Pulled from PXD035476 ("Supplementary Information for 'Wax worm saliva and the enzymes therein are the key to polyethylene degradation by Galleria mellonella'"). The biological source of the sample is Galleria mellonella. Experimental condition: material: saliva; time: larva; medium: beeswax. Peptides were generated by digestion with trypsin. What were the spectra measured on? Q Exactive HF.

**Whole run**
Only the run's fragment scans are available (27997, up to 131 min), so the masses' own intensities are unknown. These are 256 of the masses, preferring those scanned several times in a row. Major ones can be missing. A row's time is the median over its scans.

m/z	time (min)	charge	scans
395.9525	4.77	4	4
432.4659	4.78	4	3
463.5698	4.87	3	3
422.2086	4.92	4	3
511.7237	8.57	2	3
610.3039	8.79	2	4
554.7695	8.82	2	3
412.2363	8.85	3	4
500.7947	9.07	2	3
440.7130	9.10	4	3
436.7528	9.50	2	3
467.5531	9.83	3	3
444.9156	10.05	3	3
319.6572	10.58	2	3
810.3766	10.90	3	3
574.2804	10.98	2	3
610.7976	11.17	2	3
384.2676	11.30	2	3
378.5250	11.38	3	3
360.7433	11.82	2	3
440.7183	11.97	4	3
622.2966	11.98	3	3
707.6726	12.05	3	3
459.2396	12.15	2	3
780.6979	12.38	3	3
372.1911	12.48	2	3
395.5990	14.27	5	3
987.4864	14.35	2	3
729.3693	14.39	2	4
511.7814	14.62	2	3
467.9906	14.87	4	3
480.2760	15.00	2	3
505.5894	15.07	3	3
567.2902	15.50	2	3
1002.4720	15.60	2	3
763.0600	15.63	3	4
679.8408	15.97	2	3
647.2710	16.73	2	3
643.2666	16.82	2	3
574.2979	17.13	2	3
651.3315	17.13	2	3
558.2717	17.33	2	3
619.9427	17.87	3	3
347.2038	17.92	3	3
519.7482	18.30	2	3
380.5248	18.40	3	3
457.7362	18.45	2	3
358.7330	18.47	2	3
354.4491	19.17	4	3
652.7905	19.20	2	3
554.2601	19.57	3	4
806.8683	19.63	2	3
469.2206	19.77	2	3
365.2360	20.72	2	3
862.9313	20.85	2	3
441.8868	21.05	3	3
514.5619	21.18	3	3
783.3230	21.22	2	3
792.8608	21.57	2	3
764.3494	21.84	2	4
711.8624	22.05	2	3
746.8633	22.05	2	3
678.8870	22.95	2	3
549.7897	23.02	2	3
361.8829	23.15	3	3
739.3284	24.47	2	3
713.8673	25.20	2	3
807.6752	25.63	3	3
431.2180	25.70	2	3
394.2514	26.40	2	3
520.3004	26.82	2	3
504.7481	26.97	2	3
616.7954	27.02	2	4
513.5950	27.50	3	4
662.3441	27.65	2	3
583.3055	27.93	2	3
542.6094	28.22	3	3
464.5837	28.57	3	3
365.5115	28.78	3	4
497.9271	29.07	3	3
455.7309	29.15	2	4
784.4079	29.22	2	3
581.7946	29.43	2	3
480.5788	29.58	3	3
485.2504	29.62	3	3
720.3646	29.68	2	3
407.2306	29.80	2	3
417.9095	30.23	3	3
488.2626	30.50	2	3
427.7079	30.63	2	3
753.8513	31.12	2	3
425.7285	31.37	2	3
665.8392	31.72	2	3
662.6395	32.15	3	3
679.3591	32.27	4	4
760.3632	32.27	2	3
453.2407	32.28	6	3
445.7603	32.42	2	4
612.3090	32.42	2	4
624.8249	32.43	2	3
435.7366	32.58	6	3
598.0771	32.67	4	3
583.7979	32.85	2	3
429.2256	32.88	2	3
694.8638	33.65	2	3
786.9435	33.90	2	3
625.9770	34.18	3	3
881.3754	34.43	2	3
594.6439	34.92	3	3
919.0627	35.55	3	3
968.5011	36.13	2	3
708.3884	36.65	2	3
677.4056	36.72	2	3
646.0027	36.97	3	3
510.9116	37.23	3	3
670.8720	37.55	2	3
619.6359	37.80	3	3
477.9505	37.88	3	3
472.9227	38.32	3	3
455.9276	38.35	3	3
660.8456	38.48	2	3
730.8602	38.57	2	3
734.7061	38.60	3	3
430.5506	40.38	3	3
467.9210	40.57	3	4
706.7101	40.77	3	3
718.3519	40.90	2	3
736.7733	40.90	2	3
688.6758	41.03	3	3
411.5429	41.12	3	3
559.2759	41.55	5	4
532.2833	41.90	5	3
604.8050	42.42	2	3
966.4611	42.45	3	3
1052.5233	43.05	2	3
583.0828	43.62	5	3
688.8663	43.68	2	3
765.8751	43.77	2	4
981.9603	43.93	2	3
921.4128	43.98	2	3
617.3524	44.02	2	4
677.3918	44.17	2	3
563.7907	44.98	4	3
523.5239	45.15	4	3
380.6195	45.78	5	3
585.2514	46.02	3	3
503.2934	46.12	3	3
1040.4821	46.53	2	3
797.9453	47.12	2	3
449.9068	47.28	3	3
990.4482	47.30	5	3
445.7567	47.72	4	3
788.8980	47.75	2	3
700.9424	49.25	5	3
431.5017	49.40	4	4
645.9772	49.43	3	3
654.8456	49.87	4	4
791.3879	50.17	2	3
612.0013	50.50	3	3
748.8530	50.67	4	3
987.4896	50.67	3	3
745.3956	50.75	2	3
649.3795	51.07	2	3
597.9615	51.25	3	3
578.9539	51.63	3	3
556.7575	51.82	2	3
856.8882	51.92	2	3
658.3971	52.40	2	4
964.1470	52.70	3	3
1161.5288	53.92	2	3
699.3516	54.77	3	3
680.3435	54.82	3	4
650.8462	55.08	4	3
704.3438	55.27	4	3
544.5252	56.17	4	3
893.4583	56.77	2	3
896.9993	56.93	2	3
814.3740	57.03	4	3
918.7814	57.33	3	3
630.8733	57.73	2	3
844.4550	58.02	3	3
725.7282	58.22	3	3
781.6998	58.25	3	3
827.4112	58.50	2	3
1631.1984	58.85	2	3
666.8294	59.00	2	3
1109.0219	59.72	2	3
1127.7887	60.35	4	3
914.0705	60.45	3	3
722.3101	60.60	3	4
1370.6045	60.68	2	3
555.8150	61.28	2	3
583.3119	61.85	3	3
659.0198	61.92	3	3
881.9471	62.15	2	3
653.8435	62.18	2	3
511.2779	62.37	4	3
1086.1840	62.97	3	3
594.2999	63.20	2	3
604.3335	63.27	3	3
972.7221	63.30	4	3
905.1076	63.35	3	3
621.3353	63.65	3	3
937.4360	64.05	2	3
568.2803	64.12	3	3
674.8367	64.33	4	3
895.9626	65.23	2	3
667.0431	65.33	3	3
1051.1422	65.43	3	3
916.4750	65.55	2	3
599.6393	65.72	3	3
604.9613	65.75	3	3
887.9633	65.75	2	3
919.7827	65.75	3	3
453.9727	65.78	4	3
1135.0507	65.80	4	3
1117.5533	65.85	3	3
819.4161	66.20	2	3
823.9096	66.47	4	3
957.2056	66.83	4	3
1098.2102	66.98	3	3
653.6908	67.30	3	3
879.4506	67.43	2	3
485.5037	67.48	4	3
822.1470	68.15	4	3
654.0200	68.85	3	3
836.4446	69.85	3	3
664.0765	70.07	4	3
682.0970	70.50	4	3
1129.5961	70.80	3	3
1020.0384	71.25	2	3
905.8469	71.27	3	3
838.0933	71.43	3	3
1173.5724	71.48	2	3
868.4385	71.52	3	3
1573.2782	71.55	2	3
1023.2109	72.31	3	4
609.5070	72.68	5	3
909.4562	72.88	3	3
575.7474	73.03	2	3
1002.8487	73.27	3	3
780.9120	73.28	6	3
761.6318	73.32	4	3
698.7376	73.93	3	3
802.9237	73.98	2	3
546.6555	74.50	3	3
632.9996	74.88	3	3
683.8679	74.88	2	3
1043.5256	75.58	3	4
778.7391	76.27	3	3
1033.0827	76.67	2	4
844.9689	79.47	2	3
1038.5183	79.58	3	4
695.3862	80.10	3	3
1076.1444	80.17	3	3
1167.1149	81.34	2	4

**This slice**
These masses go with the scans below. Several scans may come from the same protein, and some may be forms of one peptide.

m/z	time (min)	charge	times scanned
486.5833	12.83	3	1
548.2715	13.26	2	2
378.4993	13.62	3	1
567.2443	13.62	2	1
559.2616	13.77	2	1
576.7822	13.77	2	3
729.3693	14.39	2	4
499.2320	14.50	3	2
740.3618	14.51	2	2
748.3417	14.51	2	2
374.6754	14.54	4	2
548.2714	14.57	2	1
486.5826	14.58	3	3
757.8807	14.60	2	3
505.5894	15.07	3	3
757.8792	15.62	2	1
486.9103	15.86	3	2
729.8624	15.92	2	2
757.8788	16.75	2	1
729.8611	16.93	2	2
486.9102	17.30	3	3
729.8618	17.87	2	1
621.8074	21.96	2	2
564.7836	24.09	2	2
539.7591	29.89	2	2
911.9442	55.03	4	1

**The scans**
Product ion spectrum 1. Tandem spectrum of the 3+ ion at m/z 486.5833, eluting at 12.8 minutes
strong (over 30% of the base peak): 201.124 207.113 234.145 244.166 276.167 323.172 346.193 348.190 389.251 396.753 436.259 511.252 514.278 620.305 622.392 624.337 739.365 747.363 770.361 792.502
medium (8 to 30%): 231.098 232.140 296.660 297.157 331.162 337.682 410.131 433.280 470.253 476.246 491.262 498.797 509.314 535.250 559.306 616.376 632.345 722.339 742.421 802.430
Rank 1: AYKQEVDLYNSK, 99%
Protein: Arylphorin (LOC113516268, Q24995)
Labelled peaks:
207.113	a2+
234.145	y2+
331.162	y3-NH3+
348.190	y3+
491.262	b4+
511.252	y4+
620.305	b5+
624.337	y5+
722.339	y6-NH3+
739.365	y6+

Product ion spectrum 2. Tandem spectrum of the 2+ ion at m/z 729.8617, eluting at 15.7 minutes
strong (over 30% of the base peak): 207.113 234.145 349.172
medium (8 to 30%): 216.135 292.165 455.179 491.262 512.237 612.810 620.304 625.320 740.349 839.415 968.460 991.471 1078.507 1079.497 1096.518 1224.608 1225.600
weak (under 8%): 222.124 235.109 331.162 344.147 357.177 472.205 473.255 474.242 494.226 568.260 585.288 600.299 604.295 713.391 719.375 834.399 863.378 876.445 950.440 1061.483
Compared with scan 1, this peptide measures about 0.98 Da heavier. Recurring here: scan 1's b4+, b5+ and y2+. Moved by the same mass: that scan's y3+ to 349.172, y4+ to 512.237, y5+ to 625.320, y6+ to 740.349.
Rank 1: AYKQEVDLYN[Deamidated]SK, 99%
Protein: Arylphorin (LOC113516268, Q24995)
Labelled peaks:
207.113	a2+
216.135	y2-H2O+
234.145	y2+
235.109	b2+
292.165	internal YK
331.162	y3-H2O+
344.147	internal EVD
349.172	y3+
357.177	internal QEV
472.205	internal QEVD
473.255	b4-H2O+
474.242	b8++
491.262	b4+
494.226	y4-H2O+
512.237	y4+
612.810	y10++
620.304	b5+
625.320	y5+
719.375	b6+
740.349	y6+
834.399	b7+
839.415	y7+
950.440	y8-H2O+
968.460	y8+
1078.507	y9-H2O+
1079.497	y9-NH3+
1096.518	y9+
1224.608	y10+
1225.600	y10+ 13C

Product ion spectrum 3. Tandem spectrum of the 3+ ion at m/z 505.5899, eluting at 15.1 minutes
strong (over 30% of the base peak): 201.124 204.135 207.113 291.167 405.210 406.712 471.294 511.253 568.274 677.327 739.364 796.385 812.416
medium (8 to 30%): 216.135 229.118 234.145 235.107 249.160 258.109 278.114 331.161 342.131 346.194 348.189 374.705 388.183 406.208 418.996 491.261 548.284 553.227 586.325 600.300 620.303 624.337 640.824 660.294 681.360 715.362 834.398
Rank 1: AYK[Carbamidomethyl]QEVDLYNSK, 35%; alternatively AYKQEVDLYNSK[Carbamidomethyl], 15%; alternatively AYKQE[Carbamidomethyl]VDLYNSK, 10%; alternatively [Carbamidomethyl]-AYKQEVDLYNSK, 5%; alternatively other, 35%
Protein: Arylphorin (LOC113516268, Q24995), if the peptide is right
Labelled peaks (best match):
207.113	a2+
216.135	y2-H2O+
234.145	y2+
235.107	b2+
331.161	y3-NH3+
348.189	y3+
511.253	y4+
548.284	b4+
624.337	y5+
640.824	y10++
660.294	b5-NH3+
677.327	b5+
739.364	y6+

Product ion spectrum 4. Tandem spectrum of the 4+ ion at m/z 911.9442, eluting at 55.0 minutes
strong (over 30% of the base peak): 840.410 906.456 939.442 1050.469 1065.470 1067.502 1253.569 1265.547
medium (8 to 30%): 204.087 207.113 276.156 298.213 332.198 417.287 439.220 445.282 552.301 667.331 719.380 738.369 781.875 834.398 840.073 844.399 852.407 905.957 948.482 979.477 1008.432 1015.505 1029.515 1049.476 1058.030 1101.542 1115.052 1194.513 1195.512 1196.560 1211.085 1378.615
Rank 1: AYKQEVDLYNSK[Carboxymethyl]SINFVGNYWQSNADLYEK, 35%; alternatively other, 65%
Protein: Arylphorin (LOC113516268, Q24995), if the peptide is right
Labelled peaks:
207.113	a2+
276.156	y2+
439.220	y3+
552.301	y4+
667.331	y5+
719.380	b6+
738.369	y6+
834.398	b7+
840.410	b14-H2O++
852.407	y7+
906.456	b15++
939.442	y8+
1029.515	b17++
1049.476	y9-H2O+
1050.469	y9-NH3+
1058.030	b18++
1067.502	y9+
1115.052	b19++
1196.560	b20++
1211.085	y20++
1253.569	y10+

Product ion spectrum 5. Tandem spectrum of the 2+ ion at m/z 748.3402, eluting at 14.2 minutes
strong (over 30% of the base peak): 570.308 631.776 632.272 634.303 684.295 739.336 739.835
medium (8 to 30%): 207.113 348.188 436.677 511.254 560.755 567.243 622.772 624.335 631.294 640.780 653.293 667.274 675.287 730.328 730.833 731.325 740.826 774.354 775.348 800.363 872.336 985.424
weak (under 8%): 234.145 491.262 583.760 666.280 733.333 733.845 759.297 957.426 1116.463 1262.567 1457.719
Against scan 1, this peptide measures about 37.94 Da heavier. The peaks in common include that scan's b4+, y2+, y3+, y4+ and y5+.
Rank 1: AYKQEVDLYNSK + a calcium ion in place of two protons (+37.947 Da) (site open), 90%
Protein: Arylphorin (LOC113516268, Q24995)
Labelled peaks:
207.113	a2+
234.145	y2+
348.188	y3+
436.677	b7++
491.262	b4+
511.254	y4+
567.243	y9++
622.772	b10-H2O++
624.335	y5+
631.294	y10++
631.776	b10++
632.272	b10++ 13C
666.280	b11-H2O++
675.287	b11++
739.336	parent-H2O++
739.835	parent-NH3++
759.297	y6-H2O+
872.336	b7+
985.424	b8+
1116.463	y9-NH3+

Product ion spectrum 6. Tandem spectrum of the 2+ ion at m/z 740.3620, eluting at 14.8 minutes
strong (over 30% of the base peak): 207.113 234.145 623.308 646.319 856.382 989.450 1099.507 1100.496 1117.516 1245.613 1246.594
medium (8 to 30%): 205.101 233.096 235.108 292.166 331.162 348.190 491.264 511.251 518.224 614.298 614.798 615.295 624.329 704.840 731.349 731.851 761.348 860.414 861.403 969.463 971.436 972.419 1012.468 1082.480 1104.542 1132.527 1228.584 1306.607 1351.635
Relative to scan 1, this peptide measures about 21.98 Da heavier. Shared peaks include scan 1's b4+, y2+, y3+, y4+ and y5+. Shifted by that mass: that scan's y6+ to 761.348.
Rank 1: AYKQEVDLYNSK and a sodium ion in place of a proton (+21.982 Da), position not fixed by the fragments, 90%
Protein: Arylphorin (LOC113516268, Q24995)
Labelled peaks:
207.113	a2+
234.145	y2+
235.108	b2+
292.166	internal YK
331.162	y3-NH3+
348.190	y3+
491.264	b4+
511.251	y4+
614.298	y10-H2O++
614.798	y10-NH3++
615.295	y10-NH3++ 13C
623.308	y10++
624.329	y5+
704.840	y11++
731.349	parent-H2O++
731.851	parent-NH3++
761.348	y6+
856.382	b7+
860.414	y7+
969.463	b8+
971.436	y8-H2O+
972.419	y8-NH3+
989.450	y8+
1099.507	y9-H2O+
1100.496	y9-NH3+
1104.542	a9+
1117.516	y9+
1132.527	b9+
1245.613	y10+

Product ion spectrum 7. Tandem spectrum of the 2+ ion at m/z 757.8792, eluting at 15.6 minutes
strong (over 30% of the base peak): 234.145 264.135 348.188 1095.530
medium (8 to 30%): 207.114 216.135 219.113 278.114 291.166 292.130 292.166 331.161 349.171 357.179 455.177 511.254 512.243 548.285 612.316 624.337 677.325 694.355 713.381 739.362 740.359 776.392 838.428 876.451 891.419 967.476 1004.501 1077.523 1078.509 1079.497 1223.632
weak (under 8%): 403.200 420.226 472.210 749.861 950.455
Compared with scan 1, this peptide measures about 57.02 Da heavier. Recurring here: that scan's y2+, y3+, y4+, y5+ and y6+. Shifted by that mass: that scan's b4+ to 548.285, b5+ to 677.325.
Rank 1: [Carbamidomethyl]-AYKQEVDLYNSK, 75%; alternatively other, 25%
Protein: Arylphorin (LOC113516268, Q24995), if the peptide is right
Labelled peaks:
216.135	y2-H2O+
234.145	y2+
264.135	a2+
278.114	internal YN
292.130	b2+
292.166	internal YK
331.161	y3-NH3+
348.188	y3+
357.179	internal QEV
403.200	b3-NH3+
420.226	b3+
511.254	y4+
548.285	b4+
612.316	y10++
624.337	y5+
677.325	b5+
739.362	y6+
776.392	b6+
838.428	y7+
891.419	b7+
950.455	y8-NH3+
967.476	y8+
1004.501	b8+
1077.523	y9-H2O+
1078.509	y9-NH3+
1095.530	y9+
1223.632	y10+

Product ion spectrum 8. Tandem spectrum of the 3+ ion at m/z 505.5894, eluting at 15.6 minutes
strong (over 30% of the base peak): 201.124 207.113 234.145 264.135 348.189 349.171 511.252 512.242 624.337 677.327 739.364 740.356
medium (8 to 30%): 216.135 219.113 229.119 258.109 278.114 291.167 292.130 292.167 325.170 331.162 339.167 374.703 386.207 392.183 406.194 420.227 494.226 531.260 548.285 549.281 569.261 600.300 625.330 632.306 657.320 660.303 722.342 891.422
Relative to scan 1, the neutral mass is about 57.02 Da heavier. The peaks in common include scan 1's y2+, y3+, y4+, y5+ and y6+. Moved by the same mass: scan 1's b4+ to 548.285, b5+ to 677.327.
Rank 1: [Carbamidomethyl]-AYKQEVDLYNSK, 70%; alternatively other, 30%
Protein: Arylphorin (LOC113516268, Q24995), if the peptide is right
Labelled peaks:
201.124	internal EV-CO
216.135	y2-H2O+
229.119	internal EV
234.145	y2+
258.109	internal QE
264.135	a2+
278.114	internal YN
292.130	b2+
292.167	internal YK
331.162	y3-NH3+
339.167	b5++
348.189	y3+
386.207	internal KQE
392.183	internal DLY
420.227	b3+
494.226	y4-NH3+
511.252	y4+
531.260	b4-NH3+
548.285	b4+
624.337	y5+
632.306	b10-H2O++
660.303	b5-NH3+
677.327	b5+
722.342	y6-NH3+
739.364	y6+
891.422	b7+

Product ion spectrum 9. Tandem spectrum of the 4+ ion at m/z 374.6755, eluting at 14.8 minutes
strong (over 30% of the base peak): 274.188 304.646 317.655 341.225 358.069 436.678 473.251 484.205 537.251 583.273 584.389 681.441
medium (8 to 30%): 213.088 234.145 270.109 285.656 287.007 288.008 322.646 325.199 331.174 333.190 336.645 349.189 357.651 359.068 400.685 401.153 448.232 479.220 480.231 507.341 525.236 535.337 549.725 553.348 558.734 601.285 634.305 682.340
Rank 1: none found

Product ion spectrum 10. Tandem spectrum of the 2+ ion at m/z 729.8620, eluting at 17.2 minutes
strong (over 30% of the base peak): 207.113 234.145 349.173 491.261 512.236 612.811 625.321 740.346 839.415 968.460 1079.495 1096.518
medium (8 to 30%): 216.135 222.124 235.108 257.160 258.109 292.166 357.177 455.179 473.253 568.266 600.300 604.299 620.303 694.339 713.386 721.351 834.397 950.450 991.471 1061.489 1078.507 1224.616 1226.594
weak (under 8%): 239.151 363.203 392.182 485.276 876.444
Same precursor as scan 2, but 2 min later. The peaks in common include scan 2's y4+, y5+, y6+, y7+, y8+, y9+, y10+ and y10++.
Rank 1: AYKQEVDLYN[Deamidated]SK, 99%
Protein: Arylphorin (LOC113516268, Q24995)
Labelled peaks:
207.113	a2+
216.135	y2-H2O+
234.145	y2+
235.108	b2+
257.160	internal KQ
258.109	internal QE
292.166	internal YK
349.173	y3+
357.177	internal QEV
363.203	b3+
392.182	internal DLY
473.253	b4-H2O+
485.276	internal KQEV
491.261	b4+
512.236	y4+
604.299	y10-NH3++
612.811	y10++
620.303	b5+
625.321	y5+
694.339	y11++
721.351	parent-NH3++
740.346	y6+
834.397	b7+
839.415	y7+
950.450	y8-H2O+
968.460	y8+
1078.507	y9-H2O+
1079.495	y9-NH3+
1096.518	y9+
1224.616	y10+

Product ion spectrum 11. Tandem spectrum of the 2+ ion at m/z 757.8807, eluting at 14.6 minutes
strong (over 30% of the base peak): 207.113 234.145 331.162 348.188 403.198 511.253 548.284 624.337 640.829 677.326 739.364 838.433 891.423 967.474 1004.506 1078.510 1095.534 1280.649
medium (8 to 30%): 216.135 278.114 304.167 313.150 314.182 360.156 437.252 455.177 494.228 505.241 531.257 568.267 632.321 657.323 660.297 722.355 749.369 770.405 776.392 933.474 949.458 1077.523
Against scan 1, the neutral mass is about 57.02 Da heavier. Shared peaks include scan 1's y2+, y3+, y4+, y5+ and y6+. Shifted by that mass: scan 1's b4+ to 548.284, b5+ to 677.326.
Rank 1: AYK[Carbamidomethyl]QEVDLYNSK, 90%
Protein: Arylphorin (LOC113516268, Q24995)
Labelled peaks:
207.113	a2+
216.135	y2-H2O+
234.145	y2+
278.114	internal YN
314.182	internal K[Carbamidomethyl]Q
331.162	y3-NH3+
348.188	y3+
403.198	b3-NH3+
494.228	y4-NH3+
511.253	y4+
531.257	b4-NH3+
548.284	b4+
624.337	y5+
632.321	y10-NH3++
640.829	y10++
660.297	b5-NH3+
677.326	b5+
722.355	y11++
739.364	y6+
749.369	parent-NH3++
776.392	b6+
838.433	y7+
891.423	b7+
949.458	y8-H2O+
967.474	y8+
1004.506	b8+
1077.523	y9-H2O+
1078.510	y9-NH3+
1095.534	y9+
1280.649	y10+

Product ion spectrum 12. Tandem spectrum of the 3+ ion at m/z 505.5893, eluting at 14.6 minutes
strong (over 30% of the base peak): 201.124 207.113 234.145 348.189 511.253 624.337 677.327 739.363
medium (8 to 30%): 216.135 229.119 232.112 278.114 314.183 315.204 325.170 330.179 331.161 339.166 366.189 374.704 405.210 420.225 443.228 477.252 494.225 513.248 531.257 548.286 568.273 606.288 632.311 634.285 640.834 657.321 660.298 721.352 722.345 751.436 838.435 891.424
Same neutral mass as scan 11, at another charge and at about the same time. The peaks in common include that scan's b7+, y2+, y3+, y4+, y5+, y6+, y7+ and y10++.
Rank 1: AYK[Carbamidomethyl]QEVDLYNSK, 50%; alternatively [Carbamidomethyl]-AYKQEVDLYNSK, 40%
Protein: Arylphorin (LOC113516268, Q24995)
Labelled peaks (best match):
201.124	internal EV-CO
207.113	a2+
216.135	y2-H2O+
229.119	internal EV
234.145	y2+
278.114	internal YN
314.183	internal K[Carbamidomethyl]Q
330.179	y3-H2O+
331.161	y3-NH3+
339.166	b5++
348.189	y3+
420.225	b3+
443.228	internal K[Carbamidomethyl]QE
494.225	y4-NH3+
511.253	y4+
531.257	b4-NH3+
548.286	b4+
606.288	internal YK[Carbamidomethyl]QE
624.337	y5+
632.311	b10-H2O++
640.834	y10++
660.298	b5-NH3+
677.327	b5+
721.352	y6-H2O+
722.345	y6-NH3+
739.363	y6+
838.435	y7+
891.424	b7+

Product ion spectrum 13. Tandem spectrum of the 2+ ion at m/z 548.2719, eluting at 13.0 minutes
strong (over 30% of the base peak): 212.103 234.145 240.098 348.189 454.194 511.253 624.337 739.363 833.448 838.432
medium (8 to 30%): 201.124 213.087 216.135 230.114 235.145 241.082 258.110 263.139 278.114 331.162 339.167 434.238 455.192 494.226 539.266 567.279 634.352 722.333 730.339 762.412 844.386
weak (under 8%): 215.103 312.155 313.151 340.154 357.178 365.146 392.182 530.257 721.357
Against scan 1, the neutral mass is about 362.20 Da lighter. Recurring here: that scan's y2+, y3+, y4+, y5+ and y6+. Moved by the same mass: scan 1's b5+ to 258.110 (b2+ here).
Rank 1: QEVDLYNSK, 99%
Protein: Arylphorin (LOC113516268, Q24995)
Labelled peaks:
215.103	internal VD
216.135	y2-H2O+
230.114	a2+
234.145	y2+
240.098	b2-H2O+
241.082	b2-NH3+
258.110	b2+
278.114	internal YN
331.162	y3-NH3+
339.167	b3-H2O+
340.154	b3-NH3+
348.189	y3+
357.178	b3+
365.146	internal YNS
392.182	internal DLY
454.194	b4-H2O+
494.226	y4-NH3+
511.253	y4+
539.266	parent-H2O++
567.279	b5-H2O+
624.337	y5+
721.357	y6-H2O+
722.333	y6-NH3+
730.339	b6-H2O+
739.363	y6+
838.432	y7+
844.386	b7-H2O+
Likely interfering peptide: VYAQSIATSR (2+, m/z 548.30): b2+ 263.139, y4+ 434.238, y6+ 634.352, y7+ 762.412, y8+ 833.448

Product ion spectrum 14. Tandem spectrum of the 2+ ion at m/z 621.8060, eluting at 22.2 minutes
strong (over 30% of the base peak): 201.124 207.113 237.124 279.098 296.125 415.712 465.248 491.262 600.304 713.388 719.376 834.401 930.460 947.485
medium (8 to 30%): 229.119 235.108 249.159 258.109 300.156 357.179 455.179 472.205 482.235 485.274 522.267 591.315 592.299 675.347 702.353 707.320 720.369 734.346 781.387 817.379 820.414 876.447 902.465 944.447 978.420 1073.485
Compared with scan 2, the neutral mass is about 216.11 Da lighter. Recurring here: that scan's b2+, b4+, b6+ and b7+. Moved by the same mass: that scan's y4+ to 296.125 (y2+ here).
Rank 1: AYKQEVDLYN, 99%
Protein: Arylphorin (LOC113516268, Q24995)
Labelled peaks:
201.124	internal EV-CO
207.113	a2+
229.119	internal EV
235.108	b2+
258.109	internal QE
279.098	y2-NH3+
296.125	y2+
357.179	internal QEV
472.205	internal QEVD
485.274	internal KQEV
491.262	b4+
702.353	b6-NH3+
719.376	b6+
817.379	b7-NH3+
834.401	b7+
930.460	b8-NH3+
947.485	b8+

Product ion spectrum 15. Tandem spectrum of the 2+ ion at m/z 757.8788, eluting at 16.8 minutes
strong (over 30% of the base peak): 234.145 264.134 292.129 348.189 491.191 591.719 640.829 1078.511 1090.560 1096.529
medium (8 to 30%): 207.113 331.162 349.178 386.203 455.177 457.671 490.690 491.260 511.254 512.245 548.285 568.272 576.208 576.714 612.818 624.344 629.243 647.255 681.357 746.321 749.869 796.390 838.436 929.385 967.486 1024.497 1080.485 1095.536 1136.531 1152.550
Same precursor as scan 11, but 2 min later. Recurring here: that scan's y2+, y3+, y4+, y5+, y7+, y8+, y9+ and y10++.
Rank 1: AYK[Carbamidomethyl]QEVDLYNSK, 55%; alternatively [Carbamidomethyl]-AYKQEVDLYNSK, 15%; alternatively other, 30%
Protein: Arylphorin (LOC113516268, Q24995), if the peptide is right
Labelled peaks (best match):
207.113	a2+
234.145	y2+
331.162	y3-NH3+
348.189	y3+
511.254	y4+
548.285	b4+
624.344	y5+
640.829	y10++
838.436	y7+
967.486	y8+
1078.511	y9-NH3+
1095.536	y9+

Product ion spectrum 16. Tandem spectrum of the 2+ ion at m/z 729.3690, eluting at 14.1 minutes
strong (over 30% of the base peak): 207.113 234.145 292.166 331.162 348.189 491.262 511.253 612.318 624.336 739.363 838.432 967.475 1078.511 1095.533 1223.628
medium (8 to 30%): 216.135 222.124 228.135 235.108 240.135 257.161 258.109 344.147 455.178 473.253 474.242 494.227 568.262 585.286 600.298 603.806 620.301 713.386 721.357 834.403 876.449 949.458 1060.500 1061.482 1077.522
The same neutral mass as scan 1, at another charge. Recurring here: that scan's b4+, b5+, y2+, y3+, y4+, y5+ and y6+.
Rank 1: AYKQEVDLYNSK, 99%
Protein: Arylphorin (LOC113516268, Q24995)
Labelled peaks:
207.113	a2+
216.135	y2-H2O+
234.145	y2+
235.108	b2+
257.161	internal KQ
258.109	internal QE
292.166	internal YK
331.162	y3-NH3+
344.147	internal EVD
348.189	y3+
473.253	b4-H2O+
474.242	b8++
491.262	b4+
494.227	y4-NH3+
511.253	y4+
603.806	y10-NH3++
612.318	y10++
620.301	b5+
624.336	y5+
721.357	y6-H2O+
739.363	y6+
834.403	b7+
838.432	y7+
949.458	y8-H2O+
967.475	y8+
1077.522	y9-H2O+
1078.511	y9-NH3+
1095.533	y9+
1223.628	y10+

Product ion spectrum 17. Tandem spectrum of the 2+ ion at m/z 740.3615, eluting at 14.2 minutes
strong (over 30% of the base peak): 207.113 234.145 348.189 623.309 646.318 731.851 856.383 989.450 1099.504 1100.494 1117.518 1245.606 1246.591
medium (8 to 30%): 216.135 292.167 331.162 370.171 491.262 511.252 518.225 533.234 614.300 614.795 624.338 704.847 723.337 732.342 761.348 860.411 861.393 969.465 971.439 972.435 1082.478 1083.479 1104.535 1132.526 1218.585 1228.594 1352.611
Same precursor as scan 6. Recurring here: that scan's y5+, y6+, y7+, y8+, y9+, y10+, y10++ and y11++.
Rank 1: AYKQEVDLYNSK with a sodium ion in place of a proton (+21.982 Da); the site is not settled, 90%
Protein: Arylphorin (LOC113516268, Q24995)
Labelled peaks:
207.113	a2+
216.135	y2-H2O+
234.145	y2+
292.167	internal YK
331.162	y3-NH3+
348.189	y3+
491.262	b4+
511.252	y4+
614.300	y10-H2O++
614.795	b10-H2O++
623.309	y10++
624.338	y5+
704.847	y11++
731.851	parent-NH3++
761.348	y6+
856.383	b7+
860.411	y7+
969.465	b8+
971.439	y8-H2O+
972.435	y8-NH3+
989.450	y8+
1099.504	y9-H2O+
1100.494	y9-NH3+
1104.535	a9+
1117.518	y9+
1132.526	b9+
1218.585	a10+
1228.594	y10-NH3+
1245.606	y10+
1246.591	b10+

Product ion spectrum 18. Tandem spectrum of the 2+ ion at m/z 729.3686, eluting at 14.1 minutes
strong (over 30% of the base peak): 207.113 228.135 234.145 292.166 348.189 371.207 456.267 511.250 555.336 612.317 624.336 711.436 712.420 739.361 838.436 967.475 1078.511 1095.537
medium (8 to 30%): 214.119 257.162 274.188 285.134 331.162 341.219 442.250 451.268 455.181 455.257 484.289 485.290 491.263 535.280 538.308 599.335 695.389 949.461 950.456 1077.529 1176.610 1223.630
The same precursor as scan 16 and at about the same time. Shared peaks include that scan's y4+, y5+, y6+, y7+, y8+, y9+, y10+ and y10++.
Rank 1: AYKQEVDLYNSK, 99%
Protein: Arylphorin (LOC113516268, Q24995)
Labelled peaks:
207.113	a2+
234.145	y2+
257.162	internal KQ
292.166	internal YK
331.162	y3-NH3+
348.189	y3+
491.263	b4+
511.250	y4+
612.317	y10++
624.336	y5+
739.361	y6+
838.436	y7+
949.461	y8-H2O+
950.456	y8-NH3+
967.475	y8+
1077.529	y9-H2O+
1078.511	y9-NH3+
1095.537	y9+
1223.630	y10+

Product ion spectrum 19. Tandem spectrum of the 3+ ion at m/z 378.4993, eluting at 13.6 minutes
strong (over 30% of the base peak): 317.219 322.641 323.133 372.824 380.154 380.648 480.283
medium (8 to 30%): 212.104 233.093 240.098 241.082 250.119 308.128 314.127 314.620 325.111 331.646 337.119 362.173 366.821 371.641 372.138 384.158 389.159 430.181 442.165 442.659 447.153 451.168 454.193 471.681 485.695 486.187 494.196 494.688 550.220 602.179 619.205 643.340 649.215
Rank 1: unknown

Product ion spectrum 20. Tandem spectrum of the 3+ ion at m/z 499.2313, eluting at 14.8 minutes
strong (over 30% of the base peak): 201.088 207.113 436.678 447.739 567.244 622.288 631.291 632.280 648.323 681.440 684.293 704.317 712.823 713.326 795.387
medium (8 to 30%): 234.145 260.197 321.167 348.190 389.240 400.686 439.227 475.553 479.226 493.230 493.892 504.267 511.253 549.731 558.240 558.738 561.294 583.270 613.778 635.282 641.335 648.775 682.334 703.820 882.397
Same neutral mass as scan 5, at another charge. Recurring here: that scan's b7++, y2+, y3+, y4+, y9++ and y10++.
Rank 1: AYKQEVDLYNSK, carrying a calcium ion in place of two protons (+37.947 Da) at an undetermined site, 90%
Protein: Arylphorin (LOC113516268, Q24995)
Labelled peaks:
207.113	a2+
234.145	y2+
348.190	y3+
436.678	b7++
475.553	y11+++
493.230	parent-H2O+++
511.253	y4+
558.240	y9-H2O++
558.738	y9-H2O++ 13C
567.244	y9++
622.288	y10-H2O++
631.291	y10++
703.820	y11-H2O++
704.317	y11-NH3++
712.823	y11++
713.326	y11++ 13C

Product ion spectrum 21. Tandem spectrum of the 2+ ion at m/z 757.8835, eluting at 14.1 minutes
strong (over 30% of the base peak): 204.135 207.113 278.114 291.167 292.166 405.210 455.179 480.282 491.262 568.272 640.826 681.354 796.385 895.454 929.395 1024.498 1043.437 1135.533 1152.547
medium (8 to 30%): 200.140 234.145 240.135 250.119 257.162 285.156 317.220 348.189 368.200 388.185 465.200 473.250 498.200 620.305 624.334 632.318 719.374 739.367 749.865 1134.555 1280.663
Against scan 1, this peptide measures about 57.02 Da heavier. Shared peaks include scan 1's b4+ and b5+. Shifted by that mass: that scan's y2+ to 291.167, y3+ to 405.210, y4+ to 568.272, y5+ to 681.354, y6+ to 796.385.
Rank 1: AYKQEVDLYNSK[Carbamidomethyl], 75%; alternatively other, 25%
Protein: Arylphorin (LOC113516268, Q24995), if the peptide is right
Labelled peaks:
204.135	y1+
207.113	a2+
250.119	internal YN-CO
257.162	internal KQ
278.114	internal YN
291.167	y2+
292.166	internal YK
388.185	y3-NH3+
405.210	y3+
473.250	b4-H2O+
491.262	b4+
568.272	y4+
620.305	b5+
632.318	y10-NH3++
640.826	y10++
681.354	y5+
719.374	b6+
796.385	y6+
895.454	y7+
1024.498	y8+
1135.533	y9-NH3+
1152.547	y9+

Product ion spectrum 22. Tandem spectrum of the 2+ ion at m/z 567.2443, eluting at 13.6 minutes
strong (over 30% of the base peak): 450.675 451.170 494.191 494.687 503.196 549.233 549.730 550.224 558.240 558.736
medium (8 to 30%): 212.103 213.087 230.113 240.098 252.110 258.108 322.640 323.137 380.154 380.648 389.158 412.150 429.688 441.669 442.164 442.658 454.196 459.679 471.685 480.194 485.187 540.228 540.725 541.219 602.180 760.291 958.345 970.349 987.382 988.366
Rank 1: not identified

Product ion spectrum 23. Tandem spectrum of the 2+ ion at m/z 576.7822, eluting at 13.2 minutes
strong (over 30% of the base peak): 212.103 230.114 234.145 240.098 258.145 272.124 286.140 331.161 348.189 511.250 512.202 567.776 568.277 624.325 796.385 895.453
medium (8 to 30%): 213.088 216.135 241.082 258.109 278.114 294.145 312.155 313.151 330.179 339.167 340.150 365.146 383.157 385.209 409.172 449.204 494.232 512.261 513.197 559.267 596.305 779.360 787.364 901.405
Relative to scan 13, the neutral mass is about 57.02 Da heavier. Recurring here: that scan's b2+, y2+, y3+ and y4+. Moved by the same mass: that scan's y6+ to 796.385, y7+ to 895.453.
Rank 1: QEVD[Carbamidomethyl]LYNSK, 75%; alternatively other, 25%
Protein: Arylphorin (LOC113516268, Q24995), if the peptide is right
Labelled peaks:
216.135	y2-H2O+
230.114	a2+
234.145	y2+
240.098	b2-H2O+
241.082	b2-NH3+
258.109	b2+
258.145	internal D[Carbamidomethyl]L-CO
272.124	internal VD[Carbamidomethyl]
278.114	internal YN
286.140	internal D[Carbamidomethyl]L
330.179	y3-H2O+
331.161	y3-NH3+
339.167	b3-H2O+
340.150	b3-NH3+
348.189	y3+
365.146	internal YNS
385.209	internal VD[Carbamidomethyl]L
449.204	internal D[Carbamidomethyl]LY
511.250	y4+
512.202	b4-NH3+
567.776	parent-H2O++
568.277	parent-H2O++ 13C
779.360	y6-NH3+
787.364	b6-H2O+
796.385	y6+
895.453	y7+
901.405	b7-H2O+

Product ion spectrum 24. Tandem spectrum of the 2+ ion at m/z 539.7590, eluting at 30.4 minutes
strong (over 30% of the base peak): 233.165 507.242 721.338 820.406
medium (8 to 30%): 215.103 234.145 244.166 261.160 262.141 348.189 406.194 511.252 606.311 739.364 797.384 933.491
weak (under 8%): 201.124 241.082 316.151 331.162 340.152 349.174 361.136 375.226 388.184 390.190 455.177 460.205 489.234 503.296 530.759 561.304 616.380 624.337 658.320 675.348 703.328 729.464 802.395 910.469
Compared with scan 13, the neutral mass is about 17.03 Da lighter. Recurring here: scan 13's y2+, y3+, y4+, y5+ and y6+. Moved by the same mass: that scan's b2+ to 241.082, b3+ to 340.152.
Rank 1: [Gln->pyro-Glu]-QEVDLYNSK, 99%
Protein: Arylphorin (LOC113516268, Q24995)
Labelled peaks:
215.103	internal VD
234.145	y2+
241.082	b2+
331.162	y3-NH3+
340.152	b3+
348.189	y3+
455.177	b4+
511.252	y4+
624.337	y5+
739.364	y6+

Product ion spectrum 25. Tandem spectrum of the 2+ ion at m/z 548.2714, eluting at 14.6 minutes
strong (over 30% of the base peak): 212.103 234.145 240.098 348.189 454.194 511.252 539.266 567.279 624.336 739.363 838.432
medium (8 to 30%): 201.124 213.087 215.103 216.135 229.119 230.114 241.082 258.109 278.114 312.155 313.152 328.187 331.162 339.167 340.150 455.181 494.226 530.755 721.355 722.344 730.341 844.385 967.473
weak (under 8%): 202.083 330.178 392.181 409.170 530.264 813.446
The same precursor as scan 13, but 2 min later. The peaks in common include scan 13's b2+, y2+, y3+, y4+, y5+, y6+ and y7+.
Rank 1: QEVDLYNSK, 99%
Protein: Arylphorin (LOC113516268, Q24995)
Labelled peaks:
201.124	internal EV-CO
202.083	internal NS
215.103	internal VD
216.135	y2-H2O+
229.119	internal EV
230.114	a2+
234.145	y2+
240.098	b2-H2O+
241.082	b2-NH3+
258.109	b2+
278.114	internal YN
328.187	internal VDL
330.178	y3-H2O+
331.162	y3-NH3+
339.167	b3-H2O+
340.150	b3-NH3+
348.189	y3+
392.181	internal DLY
454.194	b4-H2O+
455.181	b4-NH3+
494.226	y4-NH3+
511.252	y4+
539.266	parent-H2O++
567.279	b5-H2O+
624.336	y5+
721.355	y6-H2O+
730.341	b6-H2O+
739.363	y6+
838.432	y7+
844.385	b7-H2O+
967.473	y8+

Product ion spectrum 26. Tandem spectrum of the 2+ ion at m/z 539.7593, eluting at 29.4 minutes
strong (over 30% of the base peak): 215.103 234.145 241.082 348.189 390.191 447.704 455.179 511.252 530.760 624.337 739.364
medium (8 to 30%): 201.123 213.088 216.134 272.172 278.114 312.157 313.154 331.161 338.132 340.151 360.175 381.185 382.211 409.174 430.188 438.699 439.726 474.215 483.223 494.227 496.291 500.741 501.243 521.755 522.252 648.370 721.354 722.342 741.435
The same precursor as scan 24. Shared peaks include that scan's b2+, b3+, b4+, y2+, y3+, y4+, y5+ and y6+.
Rank 1: [Gln->pyro-Glu]-QEVDLYNSK, 99%
Protein: Arylphorin (LOC113516268, Q24995)
Labelled peaks:
213.088	a2+
215.103	internal VD
216.134	y2-H2O+
234.145	y2+
241.082	b2+
278.114	internal YN
312.157	a3+
331.161	y3-NH3+
340.151	b3+
348.189	y3+
455.179	b4+
494.227	y4-NH3+
511.252	y4+
624.337	y5+
721.354	y6-H2O+
722.342	y6-NH3+
739.364	y6+

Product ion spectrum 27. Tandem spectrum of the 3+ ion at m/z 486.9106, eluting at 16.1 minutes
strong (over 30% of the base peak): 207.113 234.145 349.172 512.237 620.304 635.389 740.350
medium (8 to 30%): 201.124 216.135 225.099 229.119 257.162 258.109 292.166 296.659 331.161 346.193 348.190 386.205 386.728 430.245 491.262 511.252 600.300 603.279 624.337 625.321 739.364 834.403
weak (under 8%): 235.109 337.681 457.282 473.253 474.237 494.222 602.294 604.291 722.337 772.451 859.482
Same neutral mass as scan 10, in a different charge state. Shared peaks include scan 10's b4+, b5+, b7+, y2+, y3+, y4+, y5+ and y6+.
Rank 1: AYKQEVDLYN[Deamidated]SK, 98%
Protein: Arylphorin (LOC113516268, Q24995)
Labelled peaks:
201.124	internal EV-CO
207.113	a2+
216.135	y2-H2O+
229.119	internal EV
234.145	y2+
235.109	b2+
257.162	internal KQ
258.109	internal QE
292.166	internal YK
331.161	y3-H2O+
349.172	y3+
386.205	internal KQE
473.253	b4-H2O+
491.262	b4+
494.222	y4-H2O+
512.237	y4+
602.294	b5-H2O+
603.279	b5-NH3+
604.291	b10-H2O++
620.304	b5+
625.321	y5+
722.337	y6-H2O+
740.350	y6+
834.403	b7+

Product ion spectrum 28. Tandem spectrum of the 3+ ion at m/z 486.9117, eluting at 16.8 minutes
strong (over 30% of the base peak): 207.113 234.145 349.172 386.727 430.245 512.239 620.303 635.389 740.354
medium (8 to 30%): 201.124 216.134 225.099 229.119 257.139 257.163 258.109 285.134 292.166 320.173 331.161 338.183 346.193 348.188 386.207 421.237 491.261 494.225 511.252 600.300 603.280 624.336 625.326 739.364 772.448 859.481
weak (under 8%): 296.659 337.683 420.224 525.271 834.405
The same precursor as scan 27. The peaks in common include scan 27's b4+, b5+, b7+, y2+, y3+, y4+, y5+ and y6+.
Rank 1: AYKQEVDLYN[Deamidated]SK, 80%; alternatively AYKQEVDLYNSK selected as M+1, 15%
Protein: Arylphorin (LOC113516268, Q24995)
Labelled peaks (best match):
207.113	a2+
216.134	y2-H2O+
234.145	y2+
331.161	y3-H2O+
349.172	y3+
386.207	internal KQE
420.224	internal YKQ
491.261	b4+
494.225	y4-H2O+
512.239	y4+
603.280	b5-NH3+
620.303	b5+
625.326	y5+
740.354	y6+
834.405	b7+

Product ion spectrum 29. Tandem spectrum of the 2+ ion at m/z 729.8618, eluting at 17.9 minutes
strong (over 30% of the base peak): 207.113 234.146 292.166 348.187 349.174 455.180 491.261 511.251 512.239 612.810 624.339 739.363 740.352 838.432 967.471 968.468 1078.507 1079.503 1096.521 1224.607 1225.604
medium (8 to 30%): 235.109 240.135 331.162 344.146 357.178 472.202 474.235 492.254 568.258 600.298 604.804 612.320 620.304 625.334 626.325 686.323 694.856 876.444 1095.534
The same precursor as scan 2, but 2 min later. A modification may sit on another residue here, which would move the fragments between the two sites. Shared peaks include that scan's b2+, y2+, y9+, y10+ and y10++.
Rank 1: AYKQ[Deamidated]EVDLYNSK, 60%; alternatively AYKQEVDLYNSK selected as M+1, 25%; alternatively other, 15%
Protein: Arylphorin (LOC113516268, Q24995)
Labelled peaks (best match):
207.113	a2+
234.146	y2+
235.109	b2+
292.166	internal YK
331.162	y3-NH3+
344.146	internal EVD
348.187	y3+
474.235	b4-H2O+
492.254	b4+
511.251	y4+
612.810	y10++
624.339	y5+
739.363	y6+
838.432	y7+
967.471	y8+
1078.507	y9-H2O+
1079.503	y9-NH3+
1096.521	y9+
1224.607	y10+
1225.604	y10+ 13C

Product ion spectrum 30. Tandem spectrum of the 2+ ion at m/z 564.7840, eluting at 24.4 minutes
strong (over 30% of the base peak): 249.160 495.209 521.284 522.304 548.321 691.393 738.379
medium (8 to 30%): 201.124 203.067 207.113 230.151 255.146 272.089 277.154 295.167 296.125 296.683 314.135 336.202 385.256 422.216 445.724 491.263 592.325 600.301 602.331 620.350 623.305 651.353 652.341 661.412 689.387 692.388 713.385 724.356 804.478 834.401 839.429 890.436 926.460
Rank 1: AYKQEVDLY, 40%; alternatively other, 60%
Protein: Arylphorin (LOC113516268, Q24995), if the peptide is right
Labelled peaks:
207.113	a2+
277.154	y2-H2O+
295.167	y2+
491.263	b4+
834.401	b7+

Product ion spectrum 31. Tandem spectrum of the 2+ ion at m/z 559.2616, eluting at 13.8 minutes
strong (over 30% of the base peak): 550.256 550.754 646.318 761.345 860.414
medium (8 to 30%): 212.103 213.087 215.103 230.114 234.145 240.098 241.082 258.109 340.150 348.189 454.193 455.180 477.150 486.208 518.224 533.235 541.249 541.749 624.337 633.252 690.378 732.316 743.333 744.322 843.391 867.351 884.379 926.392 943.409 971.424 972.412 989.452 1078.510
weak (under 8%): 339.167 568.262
Relative to scan 13, the neutral mass is about 21.98 Da heavier. The peaks in common include scan 13's b2+, y2+, y3+ and y5+. Shifted by that mass: that scan's y6+ to 761.345, y7+ to 860.414.
Rank 1: QEVDLYNSK with a sodium ion in place of a proton (+21.982 Da) (unlocalised), 90%
Protein: Arylphorin (LOC113516268, Q24995)
Labelled peaks:
230.114	a2+
234.145	y2+
240.098	b2-H2O+
241.082	b2-NH3+
258.109	b2+
339.167	b3-H2O+
340.150	b3-NH3+
348.189	y3+
550.256	parent-H2O++
624.337	y5+
743.333	y6-H2O+
744.322	y6-NH3+
761.345	y6+
843.391	y7-NH3+
860.414	y7+
867.351	b7-NH3+
884.379	b7+
989.452	y8+

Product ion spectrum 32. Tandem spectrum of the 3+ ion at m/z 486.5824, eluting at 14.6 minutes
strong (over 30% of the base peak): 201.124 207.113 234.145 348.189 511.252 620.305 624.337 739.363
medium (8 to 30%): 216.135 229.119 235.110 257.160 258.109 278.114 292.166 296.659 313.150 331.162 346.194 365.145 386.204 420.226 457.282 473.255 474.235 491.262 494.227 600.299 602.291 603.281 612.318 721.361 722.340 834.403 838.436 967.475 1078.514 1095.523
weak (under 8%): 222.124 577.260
The same neutral mass as scan 16, in a different charge state and at about the same time. Recurring here: that scan's y2+, y3+, y4+, y5+, y6+, y7+, y8+ and y10++.
Rank 1: AYKQEVDLYNSK, 99%
Protein: Arylphorin (LOC113516268, Q24995)
Labelled peaks:
201.124	internal EV-CO
207.113	a2+
216.135	y2-H2O+
229.119	internal EV
234.145	y2+
235.110	b2+
257.160	internal KQ
258.109	internal QE
278.114	internal YN
292.166	internal YK
331.162	y3-NH3+
348.189	y3+
365.145	internal YNS
386.204	internal KQE
420.226	internal YKQ
473.255	b4-H2O+
474.235	b4-NH3+
491.262	b4+
494.227	y4-NH3+
511.252	y4+
602.291	b5-H2O+
603.281	b5-NH3+
612.318	y10++
620.305	b5+
624.337	y5+
722.340	y6-NH3+
739.363	y6+
834.403	b7+
838.436	y7+
967.475	y8+
1078.514	y9-NH3+

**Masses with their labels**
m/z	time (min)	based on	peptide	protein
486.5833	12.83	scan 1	AYKQEVDLYNSK	LOC113516268
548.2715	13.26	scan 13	QEVDLYNSK	LOC113516268
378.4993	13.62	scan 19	unknown	-
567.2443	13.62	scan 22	unknown	-
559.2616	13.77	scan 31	QEVDLYNSK + a sodium ion in place of a proton (+21.982 Da) (site open)	LOC113516268
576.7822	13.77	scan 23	QEVD[Carbamidomethyl]LYNSK (uncertain)	LOC113516268, if the peptide is right
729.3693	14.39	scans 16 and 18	AYKQEVDLYNSK	LOC113516268
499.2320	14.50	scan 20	AYKQEVDLYNSK plus a calcium ion in place of two protons (+37.947 Da), site not determined	LOC113516268
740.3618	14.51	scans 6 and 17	AYKQEVDLYNSK and a sodium ion in place of a proton (+21.982 Da), position not fixed by the fragments	LOC113516268
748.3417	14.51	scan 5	AYKQEVDLYNSK and a calcium ion in place of two protons (+37.947 Da), position not fixed by the fragments	LOC113516268
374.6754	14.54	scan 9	unknown	-
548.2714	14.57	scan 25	QEVDLYNSK	LOC113516268
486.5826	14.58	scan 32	AYKQEVDLYNSK	LOC113516268
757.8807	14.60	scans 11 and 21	AYK[Carbamidomethyl]QEVDLYNSK	LOC113516268
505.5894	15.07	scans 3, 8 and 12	[Carbamidomethyl]-AYKQEVDLYNSK (uncertain)	LOC113516268, if the peptide is right
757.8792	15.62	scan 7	[Carbamidomethyl]-AYKQEVDLYNSK (uncertain)	LOC113516268, if the peptide is right
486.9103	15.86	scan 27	AYKQEVDLYN[Deamidated]SK	LOC113516268
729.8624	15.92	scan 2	AYKQEVDLYN[Deamidated]SK	LOC113516268
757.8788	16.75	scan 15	AYK[Carbamidomethyl]QEVDLYNSK (uncertain)	LOC113516268, if the peptide is right
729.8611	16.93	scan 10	AYKQEVDLYN[Deamidated]SK	LOC113516268
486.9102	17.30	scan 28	AYKQEVDLYN[Deamidated]SK (uncertain)	LOC113516268
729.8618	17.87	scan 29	AYKQ[Deamidated]EVDLYNSK (uncertain)	LOC113516268
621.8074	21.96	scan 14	AYKQEVDLYN	LOC113516268
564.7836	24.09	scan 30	AYKQEVDLY (only a guess)	LOC113516268, if the peptide is right
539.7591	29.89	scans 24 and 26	[Gln->pyro-Glu]-QEVDLYNSK	LOC113516268
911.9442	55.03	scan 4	AYKQEVDLYNSK[Carboxymethyl]SINFVGNYWQSNADLYEK (only a guess)	LOC113516268, if the peptide is right

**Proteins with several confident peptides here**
- Scans 1, 2, 5, 6, 10, 11, 12, 13, 14, 16, 17, 18, 20, 24, 25, 26, 27, 28, 29, 31 and 32: 3 peptides of Arylphorin (LOC113516268, Q24995). These scans cover residues 352-363 of its 702 residues. Scans 3, 4, 7, 8, 15, 21, 23 and 30 may belong here too.